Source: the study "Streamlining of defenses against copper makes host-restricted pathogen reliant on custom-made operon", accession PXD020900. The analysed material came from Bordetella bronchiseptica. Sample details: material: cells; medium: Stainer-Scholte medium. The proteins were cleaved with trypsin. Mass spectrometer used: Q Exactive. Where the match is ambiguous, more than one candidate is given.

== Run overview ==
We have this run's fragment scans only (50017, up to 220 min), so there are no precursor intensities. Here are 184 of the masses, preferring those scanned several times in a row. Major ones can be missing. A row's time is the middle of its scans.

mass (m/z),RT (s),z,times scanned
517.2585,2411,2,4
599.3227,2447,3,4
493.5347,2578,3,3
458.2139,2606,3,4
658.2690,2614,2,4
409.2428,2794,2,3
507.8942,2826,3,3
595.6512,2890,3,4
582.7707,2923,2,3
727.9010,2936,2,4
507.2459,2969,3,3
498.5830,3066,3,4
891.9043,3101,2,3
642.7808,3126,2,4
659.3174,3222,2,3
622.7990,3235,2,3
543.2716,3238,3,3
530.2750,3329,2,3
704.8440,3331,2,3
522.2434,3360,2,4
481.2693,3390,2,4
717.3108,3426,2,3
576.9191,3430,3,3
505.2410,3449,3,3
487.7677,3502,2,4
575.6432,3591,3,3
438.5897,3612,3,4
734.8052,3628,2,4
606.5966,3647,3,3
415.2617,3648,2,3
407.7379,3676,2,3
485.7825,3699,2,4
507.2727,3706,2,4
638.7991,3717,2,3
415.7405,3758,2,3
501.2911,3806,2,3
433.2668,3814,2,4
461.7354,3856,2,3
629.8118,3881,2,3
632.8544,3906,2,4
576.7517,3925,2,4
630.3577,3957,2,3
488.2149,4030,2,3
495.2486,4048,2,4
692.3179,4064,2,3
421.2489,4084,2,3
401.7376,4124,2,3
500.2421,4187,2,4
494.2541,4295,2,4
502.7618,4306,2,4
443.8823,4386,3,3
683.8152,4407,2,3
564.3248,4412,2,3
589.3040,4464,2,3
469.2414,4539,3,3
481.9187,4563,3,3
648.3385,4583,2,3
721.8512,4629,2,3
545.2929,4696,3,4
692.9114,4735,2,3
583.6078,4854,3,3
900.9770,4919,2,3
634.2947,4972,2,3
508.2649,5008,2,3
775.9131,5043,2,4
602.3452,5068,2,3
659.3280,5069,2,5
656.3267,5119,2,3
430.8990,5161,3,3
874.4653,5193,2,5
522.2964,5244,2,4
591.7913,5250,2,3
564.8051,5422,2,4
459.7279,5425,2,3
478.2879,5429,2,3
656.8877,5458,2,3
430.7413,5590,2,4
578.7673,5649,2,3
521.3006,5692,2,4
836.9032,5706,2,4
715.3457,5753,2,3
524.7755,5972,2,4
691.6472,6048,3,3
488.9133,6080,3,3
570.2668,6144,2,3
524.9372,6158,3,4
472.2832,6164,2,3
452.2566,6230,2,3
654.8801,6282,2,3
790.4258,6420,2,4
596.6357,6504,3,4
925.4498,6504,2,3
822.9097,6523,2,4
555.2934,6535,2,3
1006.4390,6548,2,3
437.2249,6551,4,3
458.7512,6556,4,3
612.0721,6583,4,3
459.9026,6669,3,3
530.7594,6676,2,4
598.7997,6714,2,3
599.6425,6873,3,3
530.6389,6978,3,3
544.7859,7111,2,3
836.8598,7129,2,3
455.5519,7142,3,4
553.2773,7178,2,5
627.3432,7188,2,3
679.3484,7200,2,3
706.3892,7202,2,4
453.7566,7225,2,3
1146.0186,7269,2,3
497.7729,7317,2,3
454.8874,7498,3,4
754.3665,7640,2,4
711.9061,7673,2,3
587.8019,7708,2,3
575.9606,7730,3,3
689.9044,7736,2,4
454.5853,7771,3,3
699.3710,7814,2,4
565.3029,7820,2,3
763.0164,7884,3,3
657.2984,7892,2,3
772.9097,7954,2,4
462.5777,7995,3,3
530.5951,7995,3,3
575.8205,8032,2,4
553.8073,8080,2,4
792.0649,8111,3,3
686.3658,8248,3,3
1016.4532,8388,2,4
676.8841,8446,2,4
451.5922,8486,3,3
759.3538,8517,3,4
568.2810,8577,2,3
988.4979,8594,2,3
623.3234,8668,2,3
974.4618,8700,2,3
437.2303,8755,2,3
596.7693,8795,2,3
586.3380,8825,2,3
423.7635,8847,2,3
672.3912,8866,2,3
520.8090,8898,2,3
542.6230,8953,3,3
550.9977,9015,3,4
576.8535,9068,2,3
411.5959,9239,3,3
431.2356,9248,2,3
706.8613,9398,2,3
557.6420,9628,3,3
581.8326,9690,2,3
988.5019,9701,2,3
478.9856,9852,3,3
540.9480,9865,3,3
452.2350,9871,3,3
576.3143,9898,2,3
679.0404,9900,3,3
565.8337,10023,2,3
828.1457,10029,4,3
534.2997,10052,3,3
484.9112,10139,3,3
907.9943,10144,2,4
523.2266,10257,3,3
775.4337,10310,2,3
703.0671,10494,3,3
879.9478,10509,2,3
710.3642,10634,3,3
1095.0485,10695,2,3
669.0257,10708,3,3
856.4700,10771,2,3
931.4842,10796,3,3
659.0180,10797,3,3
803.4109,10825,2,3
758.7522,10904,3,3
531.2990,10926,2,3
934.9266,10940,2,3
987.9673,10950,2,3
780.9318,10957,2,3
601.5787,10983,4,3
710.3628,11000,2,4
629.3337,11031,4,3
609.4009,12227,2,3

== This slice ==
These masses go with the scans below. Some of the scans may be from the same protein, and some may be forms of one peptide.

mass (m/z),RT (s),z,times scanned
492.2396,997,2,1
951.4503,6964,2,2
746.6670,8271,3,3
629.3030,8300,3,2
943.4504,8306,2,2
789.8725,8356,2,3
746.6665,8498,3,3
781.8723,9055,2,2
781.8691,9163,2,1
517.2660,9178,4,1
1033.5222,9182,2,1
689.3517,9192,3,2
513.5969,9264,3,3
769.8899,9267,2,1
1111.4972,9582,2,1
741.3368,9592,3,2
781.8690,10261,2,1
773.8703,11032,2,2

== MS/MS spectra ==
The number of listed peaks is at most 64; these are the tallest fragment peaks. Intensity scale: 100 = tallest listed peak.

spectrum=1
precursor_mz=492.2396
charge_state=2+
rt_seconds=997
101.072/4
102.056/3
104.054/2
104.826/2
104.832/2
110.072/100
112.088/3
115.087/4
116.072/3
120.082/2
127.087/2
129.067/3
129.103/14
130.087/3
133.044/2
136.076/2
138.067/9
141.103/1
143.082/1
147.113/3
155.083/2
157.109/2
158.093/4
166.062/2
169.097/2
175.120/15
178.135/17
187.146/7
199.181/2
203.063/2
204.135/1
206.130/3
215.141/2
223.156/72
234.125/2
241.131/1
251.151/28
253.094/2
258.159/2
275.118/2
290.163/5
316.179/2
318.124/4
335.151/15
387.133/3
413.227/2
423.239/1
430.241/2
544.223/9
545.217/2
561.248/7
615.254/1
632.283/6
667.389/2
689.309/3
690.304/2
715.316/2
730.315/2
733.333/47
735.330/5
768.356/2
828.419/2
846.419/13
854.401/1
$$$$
Proposed peptides: {"HITAPEC[+57.0215]R": "99%"}
Protein: Ribonucleoside-diphosphate reductase subunit beta (L490_4200, A0ABR4RJ56)
Labelled peaks: 175.12 y1, 335.15 y2, 561.25 y4, 632.28 y5, 733.33 y6, 846.42 y7, 251.15 b2, 423.24 b4, 157.11 y1-H2O, 158.09 y1-NH3, 318.12 y2-NH3, 544.22 y4-NH3, 615.25 y5-NH3, 715.32 y6-H2O, 223.16 a2, 141.10 internal AP-CO, 169.10 internal AP, 187.15 internal IT-CO, 215.14 internal IT, 387.13 internal PEC[+57.0215], 102.06 immonium E, 110.07 immonium H, 112.09 immonium R-NH3, 133.04 immonium C(cam)

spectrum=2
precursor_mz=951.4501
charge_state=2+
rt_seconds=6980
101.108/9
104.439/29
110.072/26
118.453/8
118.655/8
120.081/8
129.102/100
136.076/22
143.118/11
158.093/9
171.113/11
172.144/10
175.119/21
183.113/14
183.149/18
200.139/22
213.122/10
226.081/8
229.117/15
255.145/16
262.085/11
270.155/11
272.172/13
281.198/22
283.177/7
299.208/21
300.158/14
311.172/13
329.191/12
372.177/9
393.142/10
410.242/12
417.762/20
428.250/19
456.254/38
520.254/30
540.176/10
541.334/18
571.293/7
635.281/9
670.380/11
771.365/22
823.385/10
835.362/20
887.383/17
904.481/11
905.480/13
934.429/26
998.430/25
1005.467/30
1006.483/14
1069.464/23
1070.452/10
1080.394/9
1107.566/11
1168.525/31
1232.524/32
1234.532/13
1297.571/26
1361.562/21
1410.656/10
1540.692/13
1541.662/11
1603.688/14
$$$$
Proposed peptides: {"KAVELEYAYAEDTM[+15.9949]PR": "99%"}
Protein: Ribonucleoside-diphosphate reductase subunit beta (L490_4200, A0ABR4RJ56)
Labelled peaks: 175.12 y1, 272.17 y2, 520.25 y4, 635.28 y5, 835.36 y7, 998.43 y8, 1069.46 y9, 1232.52 y10, 1361.56 y11, 1603.69 y13, 200.14 b2, 299.21 b3, 428.25 b4, 541.33 b5, 670.38 b6, 904.48 b8, 158.09 y1-NH3, 255.15 y2-NH3, 456.25 y4-CH4SO, 771.37 y7-CH4SO, 934.43 y8-CH4SO, 1005.47 y9-CH4SO, 1168.53 y10-CH4SO, 1297.57 y11-CH4SO, 1410.66 y12-CH4SO, 183.11 b2-NH3, 281.20 b3-H2O, 410.24 b4-H2O, 101.11 a1, 172.14 a2, 300.16 internal AVE, 372.18 internal ELE, 136.08 immonium Y, 905.48 b8 isotope

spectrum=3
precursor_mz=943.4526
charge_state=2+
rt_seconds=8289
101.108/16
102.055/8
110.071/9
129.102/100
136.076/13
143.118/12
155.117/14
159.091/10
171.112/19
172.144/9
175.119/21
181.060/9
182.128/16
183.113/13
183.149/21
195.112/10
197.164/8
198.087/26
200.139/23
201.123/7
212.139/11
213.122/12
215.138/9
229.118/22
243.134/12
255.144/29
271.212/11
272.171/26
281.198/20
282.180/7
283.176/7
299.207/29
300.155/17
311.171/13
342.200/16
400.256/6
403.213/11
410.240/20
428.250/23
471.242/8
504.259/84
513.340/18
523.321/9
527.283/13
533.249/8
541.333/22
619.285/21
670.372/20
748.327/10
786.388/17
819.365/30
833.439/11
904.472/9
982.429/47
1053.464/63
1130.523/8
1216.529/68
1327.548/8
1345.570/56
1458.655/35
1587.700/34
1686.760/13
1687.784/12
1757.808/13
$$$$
Compared with scan 2, this peptide measures about 16.00 Da lighter. Shared peaks include scan 2's b2, b3, b4, b5, b6, b8, y1 and y2. Shifted by that mass: that scan's y4 to 504.26, y5 to 619.29, y7 to 819.37, y8 to 982.43, y9 to 1053.46.
Proposed peptides: {"KAVELEYAYAEDTMPR": "99%"}
Protein: Ribonucleoside-diphosphate reductase subunit beta (L490_4200, A0ABR4RJ56)
Labelled peaks: 175.12 y1, 272.17 y2, 403.21 y3, 504.26 y4, 619.29 y5, 748.33 y6, 819.37 y7, 982.43 y8, 1053.46 y9, 1216.53 y10, 1345.57 y11, 1458.66 y12, 1587.70 y13, 1686.76 y14, 1757.81 y15, 200.14 b2, 299.21 b3, 428.25 b4, 541.33 b5, 670.37 b6, 833.44 b7, 904.47 b8, 255.14 y2-NH3, 1327.55 y11-H2O, 182.13 b2-H2O, 183.11 b2-NH3, 281.20 b3-H2O, 282.18 b3-NH3, 410.24 b4-H2O, 523.32 b5-H2O, 101.11 a1, 172.14 a2, 271.21 a3, 400.26 a4, 513.34 a5, 143.12 internal AV-CO, 171.11 internal AV, 201.12 internal VE-CO, 215.14 internal EL-CO, 229.12 internal VE, 243.13 internal EL, 300.16 internal AVE, 342.20 internal VEL, 471.24 internal VELE, 102.06 immonium E, 136.08 immonium Y

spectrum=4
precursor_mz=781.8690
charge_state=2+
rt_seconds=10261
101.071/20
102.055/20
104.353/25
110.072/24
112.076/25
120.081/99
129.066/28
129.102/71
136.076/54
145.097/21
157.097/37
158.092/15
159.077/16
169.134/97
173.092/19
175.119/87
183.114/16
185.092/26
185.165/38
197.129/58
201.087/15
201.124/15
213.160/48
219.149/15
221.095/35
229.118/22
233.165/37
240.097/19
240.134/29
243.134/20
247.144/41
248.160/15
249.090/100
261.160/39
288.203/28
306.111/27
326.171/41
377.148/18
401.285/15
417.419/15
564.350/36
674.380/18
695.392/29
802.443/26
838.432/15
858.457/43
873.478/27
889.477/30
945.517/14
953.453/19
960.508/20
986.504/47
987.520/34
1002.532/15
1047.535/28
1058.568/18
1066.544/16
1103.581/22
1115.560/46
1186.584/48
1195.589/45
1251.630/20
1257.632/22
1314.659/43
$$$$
Proposed peptides: {"M[+15.9949]TGAAEQYMYILR": "99%"}
Protein: Ribonucleoside-diphosphate reductase subunit beta (L490_4200, A0ABR4RJ56)
Labelled peaks: 175.12 y1, 288.20 y2, 401.29 y3, 564.35 y4, 695.39 y5, 858.46 y6, 986.50 y7, 1115.56 y8, 1186.58 y9, 1257.63 y10, 1314.66 y11, 249.09 b2, 306.11 b3, 377.15 b4, 158.09 y1-NH3, 185.09 b2-CH4SO, 221.10 a2, 101.07 immonium Q, 102.06 immonium E, 136.08 immonium Y
Another precursor seems to contribute: ATPVELDFSQVEKT/2 at m/z 782.40, with 173.09 b2, 248.16 y2, 838.43 y7, 953.45 y8, 1066.54 y9, 1195.59 y10

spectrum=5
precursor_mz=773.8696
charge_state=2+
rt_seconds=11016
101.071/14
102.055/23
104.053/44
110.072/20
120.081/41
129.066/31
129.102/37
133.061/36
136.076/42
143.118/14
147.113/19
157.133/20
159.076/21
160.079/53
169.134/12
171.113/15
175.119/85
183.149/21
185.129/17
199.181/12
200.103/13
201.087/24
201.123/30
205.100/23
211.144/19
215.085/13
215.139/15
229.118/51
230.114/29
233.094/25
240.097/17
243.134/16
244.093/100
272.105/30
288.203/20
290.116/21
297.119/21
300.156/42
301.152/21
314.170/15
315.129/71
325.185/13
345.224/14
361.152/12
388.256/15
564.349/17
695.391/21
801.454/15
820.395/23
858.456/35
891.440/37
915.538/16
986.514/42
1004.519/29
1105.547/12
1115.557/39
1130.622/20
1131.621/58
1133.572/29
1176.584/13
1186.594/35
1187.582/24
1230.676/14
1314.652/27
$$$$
Compared with scan 4, the neutral mass is about 16.00 Da lighter. Recurring here: scan 4's y2, y4, y5, y6, y7, y8, y9 and y11. Shifted by that mass: scan 4's b2 to 233.09, b3 to 290.12, b4 to 361.15.
Proposed peptides: {"MTGAAEQYMYILR": "99%"}
Protein: Ribonucleoside-diphosphate reductase subunit beta (L490_4200, A0ABR4RJ56)
Labelled peaks: 175.12 y1, 288.20 y2, 564.35 y4, 695.39 y5, 858.46 y6, 986.51 y7, 1115.56 y8, 1186.59 y9, 1314.65 y11, 233.09 b2, 290.12 b3, 361.15 b4, 215.09 b2-H2O, 272.11 b3-H2O, 205.10 a2, 200.10 internal GAA, 230.11 internal TGA, 301.15 internal TGAA, 101.07 immonium Q, 102.06 immonium E, 104.05 immonium M, 136.08 immonium Y
Another precursor seems to contribute: DQAVSELNQLTGIR/2 at m/z 772.41, with 244.09 b2, 315.13 b3, 345.22 y3, 801.45 y7, 1130.62 y10

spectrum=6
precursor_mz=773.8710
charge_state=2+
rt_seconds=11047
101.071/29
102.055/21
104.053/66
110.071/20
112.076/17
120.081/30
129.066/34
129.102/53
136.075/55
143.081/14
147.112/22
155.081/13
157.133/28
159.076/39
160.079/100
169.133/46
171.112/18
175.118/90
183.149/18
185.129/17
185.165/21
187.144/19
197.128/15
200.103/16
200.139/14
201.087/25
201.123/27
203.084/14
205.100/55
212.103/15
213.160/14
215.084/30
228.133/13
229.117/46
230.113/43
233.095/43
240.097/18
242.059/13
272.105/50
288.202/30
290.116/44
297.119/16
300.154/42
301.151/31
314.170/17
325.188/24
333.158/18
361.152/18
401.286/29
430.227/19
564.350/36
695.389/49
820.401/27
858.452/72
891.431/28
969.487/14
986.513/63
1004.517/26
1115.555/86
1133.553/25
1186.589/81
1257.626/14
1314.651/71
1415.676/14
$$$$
Same precursor as scan 5. Recurring here: that scan's y2, y4, y5, y6, y7, y8, y9 and y11.
Proposed peptides: {"MTGAAEQYMYILR": "99%"}
Protein: Ribonucleoside-diphosphate reductase subunit beta (L490_4200, A0ABR4RJ56)
Labelled peaks: 175.12 y1, 288.20 y2, 401.29 y3, 564.35 y4, 695.39 y5, 858.45 y6, 986.51 y7, 1115.56 y8, 1186.59 y9, 1257.63 y10, 1314.65 y11, 233.10 b2, 290.12 b3, 361.15 b4, 969.49 y7-NH3, 215.08 b2-H2O, 272.11 b3-H2O, 205.10 a2, 333.16 a4, 129.07 internal GA, 143.08 internal AA, 159.08 internal TG, 200.10 internal GAA, 201.09 internal AE, 212.10 internal TGA-H2O, 230.11 internal TGA, 301.15 internal TGAA, 101.07 immonium Q, 102.06 immonium E, 104.05 immonium M, 136.08 immonium Y

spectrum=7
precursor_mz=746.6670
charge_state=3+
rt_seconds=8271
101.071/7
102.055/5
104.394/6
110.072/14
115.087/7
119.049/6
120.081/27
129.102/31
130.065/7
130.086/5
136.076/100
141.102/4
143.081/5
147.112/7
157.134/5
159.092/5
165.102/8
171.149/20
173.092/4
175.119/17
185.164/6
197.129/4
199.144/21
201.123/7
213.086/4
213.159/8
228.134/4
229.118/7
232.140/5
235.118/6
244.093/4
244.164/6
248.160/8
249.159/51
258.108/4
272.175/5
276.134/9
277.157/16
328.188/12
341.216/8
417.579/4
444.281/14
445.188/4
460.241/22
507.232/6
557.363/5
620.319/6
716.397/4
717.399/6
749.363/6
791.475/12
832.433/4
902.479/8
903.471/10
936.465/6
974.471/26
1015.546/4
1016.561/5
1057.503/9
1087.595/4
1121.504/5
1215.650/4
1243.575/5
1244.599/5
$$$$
Proposed peptides: {"YLATC[+57.0215]ANHWM[+15.9949]PQEINMSR": "90%"}
Protein: Ribonucleoside-diphosphate reductase subunit beta (L490_4200, A0ABR4RJ56)
Labelled peaks: 175.12 y1, 507.23 y4, 620.32 y5, 749.36 y6, 974.47 y8, 1121.50 y9, 277.16 b2, 1057.50 y9-CH4SO, 249.16 a2, 101.07 immonium Q, 102.06 immonium E, 110.07 immonium H, 136.08 immonium Y, 159.09 immonium W

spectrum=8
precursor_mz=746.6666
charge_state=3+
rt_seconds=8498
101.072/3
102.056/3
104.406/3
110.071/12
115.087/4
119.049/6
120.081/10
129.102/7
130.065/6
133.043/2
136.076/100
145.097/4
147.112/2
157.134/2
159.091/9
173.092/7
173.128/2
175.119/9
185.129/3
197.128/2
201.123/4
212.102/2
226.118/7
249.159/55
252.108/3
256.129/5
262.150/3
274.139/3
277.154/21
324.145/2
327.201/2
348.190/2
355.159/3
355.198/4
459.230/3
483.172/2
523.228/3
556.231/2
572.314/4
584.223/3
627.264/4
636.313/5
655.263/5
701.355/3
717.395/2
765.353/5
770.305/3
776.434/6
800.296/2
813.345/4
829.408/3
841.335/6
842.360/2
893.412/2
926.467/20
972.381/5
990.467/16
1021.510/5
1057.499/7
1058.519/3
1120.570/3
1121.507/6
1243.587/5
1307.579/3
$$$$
The same precursor as scan 7, but 4 min later. A modification may sit on another residue here, which would move the fragments between the two sites. The peaks in common include scan 7's b2, y1 and y9.
Proposed peptides: {"YLATC[+57.0215]ANHWMPQEINM[+15.9949]SR": "99%"}
Protein: Ribonucleoside-diphosphate reductase subunit beta (L490_4200, A0ABR4RJ56)
Labelled peaks: 175.12 y1, 262.15 y2, 523.23 y4, 636.31 y5, 765.35 y6, 893.41 y7, 990.47 y8, 1121.51 y9, 1307.58 y10, 277.15 b2, 348.19 b3, 459.23 y4-CH4SO, 572.31 y5-CH4SO, 701.36 y6-CH4SO, 926.47 y8-CH4SO, 1243.59 y10-CH4SO, 249.16 a2, 145.10 internal AT-CO, 157.13 internal LA-CO, 173.09 internal AT, 185.13 internal LA, 226.12 internal PQ, 252.11 internal NH, 324.15 internal HW, 355.16 internal PQE, 483.17 internal C[+57.0215]ANH, 101.07 immonium Q, 102.06 immonium E, 110.07 immonium H, 133.04 immonium C(cam), 136.08 immonium Y, 159.09 immonium W

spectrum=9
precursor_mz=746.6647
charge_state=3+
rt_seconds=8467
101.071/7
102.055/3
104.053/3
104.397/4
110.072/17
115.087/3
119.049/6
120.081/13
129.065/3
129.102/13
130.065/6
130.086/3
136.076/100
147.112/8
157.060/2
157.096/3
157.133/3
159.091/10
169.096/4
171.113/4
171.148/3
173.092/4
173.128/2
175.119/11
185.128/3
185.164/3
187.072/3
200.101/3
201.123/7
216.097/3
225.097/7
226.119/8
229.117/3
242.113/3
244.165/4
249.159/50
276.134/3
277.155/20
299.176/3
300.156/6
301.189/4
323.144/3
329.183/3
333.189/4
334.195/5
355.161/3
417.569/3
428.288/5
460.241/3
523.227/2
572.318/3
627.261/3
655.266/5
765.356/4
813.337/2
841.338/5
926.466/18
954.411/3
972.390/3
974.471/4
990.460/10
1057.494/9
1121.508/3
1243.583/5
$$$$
Same precursor as scan 8. The peaks in common include scan 8's b2, y1, y4, y6, y8 and y9.
Proposed peptides: {"YLATC[+57.0215]ANHWMPQEINM[+15.9949]SR": "90%"}
Protein: Ribonucleoside-diphosphate reductase subunit beta (L490_4200, A0ABR4RJ56)
Labelled peaks: 175.12 y1, 523.23 y4, 765.36 y6, 990.46 y8, 1121.51 y9, 277.16 b2, 572.32 y5-CH4SO, 926.47 y8-CH4SO, 1243.58 y10-CH4SO, 249.16 a2, 157.13 internal LA-CO, 173.09 internal AT, 185.13 internal LA, 226.12 internal PQ, 323.14 internal ANH, 355.16 internal PQE, 101.07 immonium Q, 102.06 immonium E, 104.05 immonium M, 110.07 immonium H, 136.08 immonium Y, 159.09 immonium W

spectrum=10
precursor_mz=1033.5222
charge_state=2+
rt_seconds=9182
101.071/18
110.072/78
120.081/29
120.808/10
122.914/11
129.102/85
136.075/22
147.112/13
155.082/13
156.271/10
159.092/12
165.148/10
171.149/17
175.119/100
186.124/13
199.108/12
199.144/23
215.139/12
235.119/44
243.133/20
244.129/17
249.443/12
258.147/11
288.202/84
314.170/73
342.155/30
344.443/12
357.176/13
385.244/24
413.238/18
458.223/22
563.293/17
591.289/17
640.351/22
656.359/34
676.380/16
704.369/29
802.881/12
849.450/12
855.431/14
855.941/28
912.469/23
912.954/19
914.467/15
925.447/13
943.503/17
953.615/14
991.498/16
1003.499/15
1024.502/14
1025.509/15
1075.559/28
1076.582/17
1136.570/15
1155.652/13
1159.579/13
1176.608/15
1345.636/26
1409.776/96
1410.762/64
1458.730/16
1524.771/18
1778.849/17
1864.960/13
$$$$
Proposed peptides: {"LENPHLWTPEFREEIR": "99%"}
Protein: Ribonucleoside-diphosphate reductase subunit beta (L490_4200, A0ABR4RJ56)
Labelled peaks: 175.12 y1, 288.20 y2, 849.45 y6, 1075.56 y8, 1176.61 y9, 855.43 y13++, 912.47 y14++, 243.13 b2, 357.18 b3, 591.29 b5, 704.37 b6, 991.50 b8, 1778.85 b14, 1159.58 y9-NH3, 1345.64 y10-NH3, 1458.73 y11-NH3, 215.14 a2, 563.29 a5, 676.38 a6, 1024.50 precursor-H2O++, 110.07 immonium H, 120.08 immonium F, 159.09 immonium W

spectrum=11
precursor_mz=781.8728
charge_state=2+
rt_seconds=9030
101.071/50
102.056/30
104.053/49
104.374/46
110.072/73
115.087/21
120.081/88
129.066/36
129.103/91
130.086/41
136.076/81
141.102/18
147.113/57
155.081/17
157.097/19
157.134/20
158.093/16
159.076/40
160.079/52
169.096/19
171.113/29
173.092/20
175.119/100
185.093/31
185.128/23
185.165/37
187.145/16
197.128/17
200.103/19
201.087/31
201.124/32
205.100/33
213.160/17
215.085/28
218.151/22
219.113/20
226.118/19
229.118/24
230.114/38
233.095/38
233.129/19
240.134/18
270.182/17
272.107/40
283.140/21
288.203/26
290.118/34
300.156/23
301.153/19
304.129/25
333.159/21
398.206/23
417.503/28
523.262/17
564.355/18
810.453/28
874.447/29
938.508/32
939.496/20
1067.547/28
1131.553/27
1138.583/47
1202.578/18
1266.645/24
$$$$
The same precursor as scan 4, but 21 min earlier. A modification may sit on another residue here, which would move the fragments between the two sites. The peaks in common include scan 4's y1, y2 and y4.
Proposed peptides: {"MTGAAEQYM[+15.9949]YILR": "99%"}
Protein: Ribonucleoside-diphosphate reductase subunit beta (L490_4200, A0ABR4RJ56)
Labelled peaks: 175.12 y1, 288.20 y2, 564.36 y4, 874.45 y6, 1131.55 y8, 1202.58 y9, 233.10 b2, 290.12 b3, 158.09 y1-NH3, 810.45 y6-CH4SO, 938.51 y7-CH4SO, 1067.55 y8-CH4SO, 1266.65 y11-CH4SO, 215.09 b2-H2O, 272.11 b3-H2O, 205.10 a2, 200.10 internal GAA, 230.11 internal TGA, 301.15 internal TGAA, 101.07 immonium Q, 102.06 immonium E, 104.05 immonium M, 136.08 immonium Y

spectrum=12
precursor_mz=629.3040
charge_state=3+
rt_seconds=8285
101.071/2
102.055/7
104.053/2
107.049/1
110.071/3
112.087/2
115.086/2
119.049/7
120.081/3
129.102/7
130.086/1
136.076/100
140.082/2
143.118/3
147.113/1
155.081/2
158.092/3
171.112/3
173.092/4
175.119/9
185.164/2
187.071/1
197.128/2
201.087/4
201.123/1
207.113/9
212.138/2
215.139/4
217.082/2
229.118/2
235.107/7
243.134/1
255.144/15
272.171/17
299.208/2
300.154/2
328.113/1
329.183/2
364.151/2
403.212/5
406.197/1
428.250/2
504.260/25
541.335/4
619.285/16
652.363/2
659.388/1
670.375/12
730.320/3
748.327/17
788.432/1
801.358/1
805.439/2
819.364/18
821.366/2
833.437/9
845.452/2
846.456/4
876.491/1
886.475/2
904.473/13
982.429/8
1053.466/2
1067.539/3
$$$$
Same neutral mass as scan 3, in a different charge state and at about the same time. Shared peaks include scan 3's y2, y3, y4, y5, y6, y7, y8 and y9.
Proposed peptides: {"KAVELEYAYAEDTMPR": "99%"}
Protein: Ribonucleoside-diphosphate reductase subunit beta (L490_4200, A0ABR4RJ56)
Labelled peaks: 175.12 y1, 272.17 y2, 403.21 y3, 504.26 y4, 619.29 y5, 748.33 y6, 819.36 y7, 982.43 y8, 1053.47 y9, 299.21 b3, 428.25 b4, 541.34 b5, 670.38 b6, 833.44 b7, 904.47 b8, 1067.54 b9, 158.09 y1-NH3, 255.14 y2-NH3, 730.32 y6-H2O, 801.36 y7-H2O, 652.36 b6-H2O, 805.44 a7, 143.12 internal AV-CO, 171.11 internal AV, 173.09 internal AE-CO, 201.09 internal AE, 201.12 internal VE-CO, 207.11 internal YA-CO, 215.14 internal EL-CO, 217.08 internal DT, 229.12 internal VE, 235.11 internal YA, 243.13 internal EL, 300.15 internal AVE, 364.15 internal EYA, 406.20 internal LEY, 102.06 immonium E, 104.05 immonium M, 112.09 immonium R-NH3, 136.08 immonium Y

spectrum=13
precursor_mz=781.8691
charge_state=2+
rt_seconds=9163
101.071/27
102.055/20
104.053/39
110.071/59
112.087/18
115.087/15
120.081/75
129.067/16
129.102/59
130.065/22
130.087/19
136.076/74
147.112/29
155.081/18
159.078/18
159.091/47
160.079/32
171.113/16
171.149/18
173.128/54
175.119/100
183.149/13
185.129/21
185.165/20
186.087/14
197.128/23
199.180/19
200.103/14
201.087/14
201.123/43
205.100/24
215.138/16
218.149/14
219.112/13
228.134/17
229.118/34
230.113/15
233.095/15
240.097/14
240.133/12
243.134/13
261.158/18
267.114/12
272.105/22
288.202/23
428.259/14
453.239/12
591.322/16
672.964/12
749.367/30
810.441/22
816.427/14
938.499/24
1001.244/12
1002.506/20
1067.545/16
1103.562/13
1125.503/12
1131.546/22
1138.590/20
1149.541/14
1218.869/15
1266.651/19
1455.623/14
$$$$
The same precursor as scan 11, but 2 min later. Recurring here: scan 11's b2, y1, y2 and y8.
Proposed peptides: {"MTGAAEQYM[+15.9949]YILR": "90%"}
Protein: Ribonucleoside-diphosphate reductase subunit beta (L490_4200, A0ABR4RJ56)
Labelled peaks: 175.12 y1, 288.20 y2, 1002.51 y7, 1131.55 y8, 233.10 b2, 1067.55 y8-CH4SO, 1138.59 y9-CH4SO, 1266.65 y11-CH4SO, 272.11 b3-H2O, 205.10 a2, 200.10 internal GAA, 230.11 internal TGA, 101.07 immonium Q, 102.06 immonium E, 104.05 immonium M, 112.09 immonium R-NH3, 136.08 immonium Y

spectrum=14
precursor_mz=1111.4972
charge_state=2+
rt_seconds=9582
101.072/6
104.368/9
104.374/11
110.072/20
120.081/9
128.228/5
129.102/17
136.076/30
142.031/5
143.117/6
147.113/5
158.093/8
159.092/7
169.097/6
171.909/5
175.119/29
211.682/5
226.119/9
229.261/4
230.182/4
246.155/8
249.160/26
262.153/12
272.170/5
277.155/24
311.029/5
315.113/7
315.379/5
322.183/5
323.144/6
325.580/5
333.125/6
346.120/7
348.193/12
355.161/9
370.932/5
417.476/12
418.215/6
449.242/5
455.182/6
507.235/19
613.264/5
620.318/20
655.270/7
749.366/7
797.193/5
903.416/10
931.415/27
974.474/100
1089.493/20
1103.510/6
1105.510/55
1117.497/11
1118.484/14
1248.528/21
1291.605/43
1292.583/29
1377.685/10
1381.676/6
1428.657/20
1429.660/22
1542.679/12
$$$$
Compared with scan 9, the neutral mass is about 15.99 Da lighter. Recurring here: scan 9's b2 and y1. Moved by the same mass: scan 9's y4 to 507.24, y6 to 749.37, y8 to 974.47, y9 to 1105.51.
Proposed peptides: {"YLATC[+57.0215]ANHWMPQEINMSR": "99%"}
Protein: Ribonucleoside-diphosphate reductase subunit beta (L490_4200, A0ABR4RJ56)
Labelled peaks: 175.12 y1, 262.15 y2, 507.24 y4, 620.32 y5, 749.37 y6, 974.47 y8, 1105.51 y9, 1291.61 y10, 1428.66 y11, 1542.68 y12, 277.16 b2, 348.19 b3, 449.24 b4, 931.42 b8, 1117.50 b9, 1248.53 b10, 158.09 y1-NH3, 249.16 a2, 903.42 a8, 1089.49 a9, 226.12 internal PQ, 315.11 internal ATC[+57.0215]-H2O, 333.13 internal ATC[+57.0215], 346.12 internal C[+57.0215]AN, 355.16 internal PQE, 101.07 immonium Q, 110.07 immonium H, 136.08 immonium Y, 159.09 immonium W, 1429.66 y11 isotope

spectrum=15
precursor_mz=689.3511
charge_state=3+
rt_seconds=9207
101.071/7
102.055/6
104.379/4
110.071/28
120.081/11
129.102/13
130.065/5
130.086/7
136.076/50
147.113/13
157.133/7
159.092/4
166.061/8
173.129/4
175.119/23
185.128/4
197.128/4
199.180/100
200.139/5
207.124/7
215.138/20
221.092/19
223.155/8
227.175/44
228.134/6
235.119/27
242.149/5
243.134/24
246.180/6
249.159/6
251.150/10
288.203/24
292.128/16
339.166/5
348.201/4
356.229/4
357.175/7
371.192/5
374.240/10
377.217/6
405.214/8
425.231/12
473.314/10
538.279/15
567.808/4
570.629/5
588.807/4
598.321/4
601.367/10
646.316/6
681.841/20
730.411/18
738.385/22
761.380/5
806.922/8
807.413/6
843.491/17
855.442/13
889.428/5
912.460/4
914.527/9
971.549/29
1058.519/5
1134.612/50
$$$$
The same neutral mass as scan 10, at another charge and at about the same time. The peaks in common include scan 10's b2, b3, y1, y2, y13++ and y14++.
Proposed peptides: {"LENPHLWTPEFREEIR": "99%"}
Protein: Ribonucleoside-diphosphate reductase subunit beta (L490_4200, A0ABR4RJ56)
Labelled peaks: 175.12 y1, 288.20 y2, 425.23 y6++, 538.28 y8++, 588.81 y9++, 681.84 y10++, 738.39 y11++, 806.92 y12++, 855.44 y13++, 570.63 y13+++, 912.46 y14++, 243.13 b2, 357.18 b3, 1058.52 y8-NH3, 339.17 b3-H2O, 215.14 a2, 348.20 internal PHL, 102.06 immonium E, 110.07 immonium H, 120.08 immonium F, 159.09 immonium W

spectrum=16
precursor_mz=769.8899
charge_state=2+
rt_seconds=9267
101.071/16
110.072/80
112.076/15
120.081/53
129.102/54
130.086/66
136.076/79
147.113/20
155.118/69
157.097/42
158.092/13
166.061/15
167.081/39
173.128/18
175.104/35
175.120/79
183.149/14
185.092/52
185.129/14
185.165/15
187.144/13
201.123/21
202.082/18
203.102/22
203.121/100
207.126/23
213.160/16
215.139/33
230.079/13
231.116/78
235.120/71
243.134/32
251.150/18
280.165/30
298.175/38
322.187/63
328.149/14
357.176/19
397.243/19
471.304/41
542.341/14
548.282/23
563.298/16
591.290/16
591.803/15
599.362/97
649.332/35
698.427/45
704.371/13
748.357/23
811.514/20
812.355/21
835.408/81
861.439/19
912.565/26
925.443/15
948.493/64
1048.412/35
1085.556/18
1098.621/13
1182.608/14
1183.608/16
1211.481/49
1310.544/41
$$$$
Against scan 10, the neutral mass is about 527.26 Da lighter. The peaks in common include that scan's b2, b3, b5, b6 and y1. Moved by the same mass, divided by the ion's charge: scan 10's y6 to 322.19 (y2 here), y8 to 548.28 (y4 here), y9 to 649.33 (y5 here), y13++ to 591.80 (y9++ here).
Proposed peptides: {"LENPHLWTPEFR": "99%"}
Protein: Ribonucleoside-diphosphate reductase subunit beta (L490_4200, A0ABR4RJ56)
Labelled peaks: 175.12 y1, 322.19 y2, 548.28 y4, 649.33 y5, 835.41 y6, 948.49 y7, 1085.56 y8, 1182.61 y9, 591.80 y9++, 243.13 b2, 357.18 b3, 591.29 b5, 704.37 b6, 158.09 y1-NH3, 215.14 a2, 328.15 internal TPE, 110.07 immonium H, 120.08 immonium F, 1183.61 y9 isotope
Another precursor seems to contribute: TTPSIVAYM[+15.9949]DDGETLVGAPAKR/3 at m/z 770.05, with 203.10 b2, 471.30 y4, 542.34 y5, 599.36 y6, 698.43 y7, 811.51 y8, 912.57 y9, 1098.62 y11

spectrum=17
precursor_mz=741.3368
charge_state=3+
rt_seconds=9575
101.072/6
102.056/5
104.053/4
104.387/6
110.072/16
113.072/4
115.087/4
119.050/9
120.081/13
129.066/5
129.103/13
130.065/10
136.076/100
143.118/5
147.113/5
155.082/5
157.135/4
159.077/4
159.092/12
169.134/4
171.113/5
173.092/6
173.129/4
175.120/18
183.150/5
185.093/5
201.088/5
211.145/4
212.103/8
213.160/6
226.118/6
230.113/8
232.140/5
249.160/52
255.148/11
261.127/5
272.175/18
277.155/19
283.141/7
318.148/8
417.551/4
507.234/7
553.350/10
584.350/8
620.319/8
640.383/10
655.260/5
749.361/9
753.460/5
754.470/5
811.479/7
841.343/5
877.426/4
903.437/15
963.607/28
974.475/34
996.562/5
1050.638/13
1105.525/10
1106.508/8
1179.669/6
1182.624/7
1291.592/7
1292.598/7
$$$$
Same neutral mass as scan 14, at another charge and at about the same time. Shared peaks include scan 14's b2, y1, y4, y5, y6, y8, y9 and y10.
Proposed peptides: {"YLATC[+57.0215]ANHWMPQEINMSR": "99%"}
Protein: Ribonucleoside-diphosphate reductase subunit beta (L490_4200, A0ABR4RJ56)
Labelled peaks: 175.12 y1, 507.23 y4, 620.32 y5, 749.36 y6, 877.43 y7, 974.48 y8, 1105.53 y9, 1291.59 y10, 277.16 b2, 249.16 a2, 155.08 internal AT-H2O, 173.09 internal AT, 226.12 internal PQ, 101.07 immonium Q, 102.06 immonium E, 104.05 immonium M, 110.07 immonium H, 136.08 immonium Y, 159.09 immonium W, 1292.60 y10 isotope
Another precursor seems to contribute: AGTAESPLLSPALPR/2 at m/z 740.41, with 129.07 b2, 230.11 b3, 553.35 y5, 640.38 y6, 753.46 y7, 963.61 y9, 1050.64 y10, 1179.67 y11

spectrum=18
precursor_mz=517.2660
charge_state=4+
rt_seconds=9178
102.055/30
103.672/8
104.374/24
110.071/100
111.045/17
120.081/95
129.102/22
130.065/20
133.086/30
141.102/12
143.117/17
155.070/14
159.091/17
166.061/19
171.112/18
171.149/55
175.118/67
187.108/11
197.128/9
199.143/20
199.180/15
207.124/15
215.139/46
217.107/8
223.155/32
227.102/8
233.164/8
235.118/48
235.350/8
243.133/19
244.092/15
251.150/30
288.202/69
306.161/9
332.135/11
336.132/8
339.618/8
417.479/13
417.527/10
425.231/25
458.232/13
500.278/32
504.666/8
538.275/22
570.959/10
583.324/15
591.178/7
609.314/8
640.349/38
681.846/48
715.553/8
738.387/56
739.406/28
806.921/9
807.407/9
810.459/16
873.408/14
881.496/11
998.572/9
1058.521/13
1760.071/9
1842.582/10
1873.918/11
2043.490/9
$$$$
Same neutral mass as scan 15, in a different charge state and at about the same time. The peaks in common include that scan's b2, y1, y2, y6++, y8++, y10++, y11++ and y12++.
Proposed peptides: {"LENPHLWTPEFREEIR": "99%"}
Protein: Ribonucleoside-diphosphate reductase subunit beta (L490_4200, A0ABR4RJ56)
Labelled peaks: 175.12 y1, 288.20 y2, 425.23 y6++, 538.28 y8++, 681.85 y10++, 738.39 y11++, 806.92 y12++, 243.13 b2, 1058.52 y8-NH3, 873.41 b7-NH3, 1873.92 b15-H2O, 215.14 a2, 207.12 internal PH-CO, 223.16 internal HL-CO, 227.10 internal PE, 235.12 internal PH, 244.09 internal EN, 251.15 internal HL, 102.06 immonium E, 110.07 immonium H, 120.08 immonium F, 159.09 immonium W

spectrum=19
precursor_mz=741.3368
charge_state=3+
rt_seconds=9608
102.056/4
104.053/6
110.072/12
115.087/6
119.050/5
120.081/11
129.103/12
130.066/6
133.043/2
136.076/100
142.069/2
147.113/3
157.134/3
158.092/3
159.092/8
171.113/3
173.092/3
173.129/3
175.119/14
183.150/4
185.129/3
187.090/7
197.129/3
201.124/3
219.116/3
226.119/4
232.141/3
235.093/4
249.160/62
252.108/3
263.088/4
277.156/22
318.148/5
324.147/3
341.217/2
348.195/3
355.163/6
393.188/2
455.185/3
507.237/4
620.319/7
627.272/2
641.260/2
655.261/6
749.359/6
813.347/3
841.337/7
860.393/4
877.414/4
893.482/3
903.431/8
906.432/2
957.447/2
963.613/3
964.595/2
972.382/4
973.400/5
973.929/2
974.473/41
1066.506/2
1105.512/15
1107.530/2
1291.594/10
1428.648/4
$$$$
The same precursor as scan 17. Recurring here: that scan's y1, y4, y5, y6, y7, y8, y9 and y10.
Proposed peptides: {"YLATC[+57.0215]ANHWMPQEINMSR": "99%"}
Protein: Ribonucleoside-diphosphate reductase subunit beta (L490_4200, A0ABR4RJ56)
Labelled peaks: 175.12 y1, 393.19 y3, 507.24 y4, 620.32 y5, 749.36 y6, 877.41 y7, 974.47 y8, 1105.51 y9, 1291.59 y10, 1428.65 y11, 277.16 b2, 348.20 b3, 158.09 y1-NH3, 860.39 y7-NH3, 957.45 y8-NH3, 249.16 a2, 157.13 internal LA-CO, 173.09 internal AT, 185.13 internal LA, 226.12 internal PQ, 252.11 internal NH, 324.15 internal HW, 355.16 internal PQE, 455.19 internal HWM, 102.06 immonium E, 104.05 immonium M, 110.07 immonium H, 133.04 immonium C(cam), 136.08 immonium Y, 159.09 immonium W

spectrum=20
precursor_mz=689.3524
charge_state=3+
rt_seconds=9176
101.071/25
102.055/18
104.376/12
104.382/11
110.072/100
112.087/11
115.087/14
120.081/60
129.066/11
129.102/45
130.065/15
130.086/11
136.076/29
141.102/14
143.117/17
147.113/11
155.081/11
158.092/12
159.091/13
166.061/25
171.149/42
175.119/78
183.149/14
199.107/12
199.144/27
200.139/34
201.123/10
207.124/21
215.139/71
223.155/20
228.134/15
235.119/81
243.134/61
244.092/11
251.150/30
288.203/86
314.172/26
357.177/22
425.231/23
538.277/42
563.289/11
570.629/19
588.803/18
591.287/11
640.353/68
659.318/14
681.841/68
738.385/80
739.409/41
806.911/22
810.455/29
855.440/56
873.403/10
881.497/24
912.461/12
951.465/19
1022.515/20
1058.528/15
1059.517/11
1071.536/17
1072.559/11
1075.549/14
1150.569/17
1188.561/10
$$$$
Same neutral mass as scan 18, at another charge and at about the same time. Shared peaks include scan 18's b2, y1, y2, y6++, y8++, y10++, y11++ and y12++.
Proposed peptides: {"LENPHLWTPEFREEIR": "99%"}
Protein: Ribonucleoside-diphosphate reductase subunit beta (L490_4200, A0ABR4RJ56)
Labelled peaks: 175.12 y1, 288.20 y2, 425.23 y6++, 1075.55 y8, 538.28 y8++, 588.80 y9++, 681.84 y10++, 738.39 y11++, 806.91 y12++, 855.44 y13++, 570.63 y13+++, 912.46 y14++, 243.13 b2, 357.18 b3, 591.29 b5, 158.09 y1-NH3, 1058.53 y8-NH3, 215.14 a2, 563.29 a5, 199.11 internal TP, 207.12 internal PH-CO, 223.16 internal HL-CO, 235.12 internal PH, 244.09 internal EN, 251.15 internal HL, 659.32 internal PEFRE, 102.06 immonium E, 110.07 immonium H, 112.09 immonium R-NH3, 120.08 immonium F, 159.09 immonium W

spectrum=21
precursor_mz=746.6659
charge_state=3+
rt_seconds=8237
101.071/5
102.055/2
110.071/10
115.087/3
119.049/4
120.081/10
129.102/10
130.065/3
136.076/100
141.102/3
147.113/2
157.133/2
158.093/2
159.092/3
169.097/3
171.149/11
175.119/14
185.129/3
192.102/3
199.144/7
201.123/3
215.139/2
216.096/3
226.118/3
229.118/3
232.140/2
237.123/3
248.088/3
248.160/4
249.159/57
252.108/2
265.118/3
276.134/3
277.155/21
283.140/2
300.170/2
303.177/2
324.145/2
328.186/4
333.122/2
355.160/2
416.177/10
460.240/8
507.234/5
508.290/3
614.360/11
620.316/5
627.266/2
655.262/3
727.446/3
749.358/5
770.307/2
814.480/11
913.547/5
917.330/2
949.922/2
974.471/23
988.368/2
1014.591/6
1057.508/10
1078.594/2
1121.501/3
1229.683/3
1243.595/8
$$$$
Same precursor as scan 8, but 4 min earlier. A modification may sit on another residue here, which would move the fragments between the two sites. The peaks in common include scan 8's b2, y1 and y9.
Proposed peptides: {"YLATC[+57.0215]ANHWM[+15.9949]PQEINMSR": "90%"}
Protein: Ribonucleoside-diphosphate reductase subunit beta (L490_4200, A0ABR4RJ56)
Labelled peaks: 175.12 y1, 507.23 y4, 620.32 y5, 749.36 y6, 974.47 y8, 1121.50 y9, 277.16 b2, 158.09 y1-NH3, 1057.51 y9-CH4SO, 1243.60 y10-CH4SO, 249.16 a2, 157.13 internal LA-CO, 185.13 internal LA, 226.12 internal PQ, 252.11 internal NH, 324.15 internal HW, 333.12 internal ATC[+57.0215], 355.16 internal PQE, 101.07 immonium Q, 102.06 immonium E, 110.07 immonium H, 136.08 immonium Y, 159.09 immonium W
Another precursor seems to contribute: YTSQTVSLPTIQR/2 at m/z 747.40, with 265.12 b2, 303.18 y2, 614.36 y5, 727.45 y6, 814.48 y7, 913.55 y8, 1014.59 y9, 1229.68 y11

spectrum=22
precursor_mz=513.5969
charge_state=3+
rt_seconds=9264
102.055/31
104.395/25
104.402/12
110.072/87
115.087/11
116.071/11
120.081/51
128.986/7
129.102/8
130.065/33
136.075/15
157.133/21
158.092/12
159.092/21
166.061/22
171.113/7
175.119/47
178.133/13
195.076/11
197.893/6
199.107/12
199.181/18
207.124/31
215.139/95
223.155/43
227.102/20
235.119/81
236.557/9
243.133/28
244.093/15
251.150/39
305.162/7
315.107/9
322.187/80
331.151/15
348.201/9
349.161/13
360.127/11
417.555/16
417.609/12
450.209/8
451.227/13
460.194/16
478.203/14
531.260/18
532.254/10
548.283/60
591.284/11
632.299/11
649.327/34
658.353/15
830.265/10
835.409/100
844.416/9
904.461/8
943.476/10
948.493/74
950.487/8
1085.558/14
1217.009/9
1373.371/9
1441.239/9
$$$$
Same neutral mass as scan 16, in a different charge state and at about the same time. The peaks in common include scan 16's b5, y1, y2, y4, y5, y6, y7 and y8.
Proposed peptides: {"LENPHLWTPEFR": "99%"}
Protein: Ribonucleoside-diphosphate reductase subunit beta (L490_4200, A0ABR4RJ56)
Labelled peaks: 175.12 y1, 322.19 y2, 451.23 y3, 548.28 y4, 649.33 y5, 835.41 y6, 948.49 y7, 1085.56 y8, 243.13 b2, 591.28 b5, 158.09 y1-NH3, 305.16 y2-NH3, 531.26 y4-NH3, 632.30 y5-NH3, 215.14 a2, 171.11 internal TP-CO, 199.11 internal TP, 207.12 internal PH-CO, 223.16 internal HL-CO, 227.10 internal PE, 235.12 internal PH, 244.09 internal EN, 251.15 internal HL, 348.20 internal PHL, 349.16 internal NPH, 478.20 internal ENPH, 102.06 immonium E, 110.07 immonium H, 120.08 immonium F, 159.09 immonium W

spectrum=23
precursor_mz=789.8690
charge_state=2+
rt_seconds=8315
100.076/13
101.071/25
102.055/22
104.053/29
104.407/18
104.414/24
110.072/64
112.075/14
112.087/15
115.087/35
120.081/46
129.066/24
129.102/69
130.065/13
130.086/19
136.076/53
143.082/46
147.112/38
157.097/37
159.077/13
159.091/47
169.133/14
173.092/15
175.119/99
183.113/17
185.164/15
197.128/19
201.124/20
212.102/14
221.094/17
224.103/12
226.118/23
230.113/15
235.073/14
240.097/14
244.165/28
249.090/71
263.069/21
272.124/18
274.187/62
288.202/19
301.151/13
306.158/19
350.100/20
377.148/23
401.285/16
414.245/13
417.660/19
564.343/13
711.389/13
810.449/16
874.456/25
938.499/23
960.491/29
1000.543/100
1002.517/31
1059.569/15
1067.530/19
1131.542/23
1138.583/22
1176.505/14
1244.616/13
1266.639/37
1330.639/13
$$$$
Compared with scan 11, the neutral mass is about 15.99 Da heavier. The peaks in common include that scan's y1, y2, y4, y6 and y8. Shifted by that mass: scan 11's b2 to 249.09.
Proposed peptides: {"M[+15.9949]TGAAEQYM[+15.9949]YILR": "99%"}
Protein: Ribonucleoside-diphosphate reductase subunit beta (L490_4200, A0ABR4RJ56)
Labelled peaks: 175.12 y1, 288.20 y2, 401.29 y3, 564.34 y4, 711.39 y5, 874.46 y6, 1002.52 y7, 1131.54 y8, 1330.64 y11, 249.09 b2, 377.15 b4, 810.45 y6-CH4SO, 1138.58 y9-CH4SO, 1266.64 y11-CH4SO, 221.09 a2, 212.10 internal TGA-H2O, 230.11 internal TGA, 272.12 internal AAE, 301.15 internal TGAA, 101.07 immonium Q, 102.06 immonium E, 104.05 immonium M, 112.09 immonium R-NH3, 136.08 immonium Y

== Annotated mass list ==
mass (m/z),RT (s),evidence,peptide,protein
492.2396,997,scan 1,HITAPEC[+57.0215]R,Ribonucleoside-diphosphate reductase subunit beta (A0ABR4RJ56)
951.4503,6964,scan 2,KAVELEYAYAEDTM[+15.9949]PR,Ribonucleoside-diphosphate reductase subunit beta (A0ABR4RJ56)
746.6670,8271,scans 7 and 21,YLATC[+57.0215]ANHWM[+15.9949]PQEINMSR,Ribonucleoside-diphosphate reductase subunit beta (A0ABR4RJ56)
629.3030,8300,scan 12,KAVELEYAYAEDTMPR,Ribonucleoside-diphosphate reductase subunit beta (A0ABR4RJ56)
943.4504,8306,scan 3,KAVELEYAYAEDTMPR,Ribonucleoside-diphosphate reductase subunit beta (A0ABR4RJ56)
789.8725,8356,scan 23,M[+15.9949]TGAAEQYM[+15.9949]YILR,Ribonucleoside-diphosphate reductase subunit beta (A0ABR4RJ56)
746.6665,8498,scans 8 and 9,YLATC[+57.0215]ANHWMPQEINM[+15.9949]SR,Ribonucleoside-diphosphate reductase subunit beta (A0ABR4RJ56)
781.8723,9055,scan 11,MTGAAEQYM[+15.9949]YILR,Ribonucleoside-diphosphate reductase subunit beta (A0ABR4RJ56)
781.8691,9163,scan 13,MTGAAEQYM[+15.9949]YILR,Ribonucleoside-diphosphate reductase subunit beta (A0ABR4RJ56)
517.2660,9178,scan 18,LENPHLWTPEFREEIR,Ribonucleoside-diphosphate reductase subunit beta (A0ABR4RJ56)
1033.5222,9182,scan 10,LENPHLWTPEFREEIR,Ribonucleoside-diphosphate reductase subunit beta (A0ABR4RJ56)
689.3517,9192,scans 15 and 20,LENPHLWTPEFREEIR,Ribonucleoside-diphosphate reductase subunit beta (A0ABR4RJ56)
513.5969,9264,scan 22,LENPHLWTPEFR,Ribonucleoside-diphosphate reductase subunit beta (A0ABR4RJ56)
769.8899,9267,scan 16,LENPHLWTPEFR,Ribonucleoside-diphosphate reductase subunit beta (A0ABR4RJ56)
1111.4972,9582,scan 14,YLATC[+57.0215]ANHWMPQEINMSR,Ribonucleoside-diphosphate reductase subunit beta (A0ABR4RJ56)
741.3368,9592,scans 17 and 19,YLATC[+57.0215]ANHWMPQEINMSR,Ribonucleoside-diphosphate reductase subunit beta (A0ABR4RJ56)
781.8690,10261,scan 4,M[+15.9949]TGAAEQYMYILR,Ribonucleoside-diphosphate reductase subunit beta (A0ABR4RJ56)
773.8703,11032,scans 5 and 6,MTGAAEQYMYILR,Ribonucleoside-diphosphate reductase subunit beta (A0ABR4RJ56)

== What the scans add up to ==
- Scans 1, 2, 3, 4, 5, 6, 7, 8, 9, 10, 11, 12, 13, 14, 15, 16, 17, 18, 19, 20, 21, 22 and 23: 6 peptides of Ribonucleoside-diphosphate reductase subunit beta (L490_4200, A0ABR4RJ56). These scans cover residues 92-109, 153-160, 263-275, 293-308 and 313-328 of its 398 residues.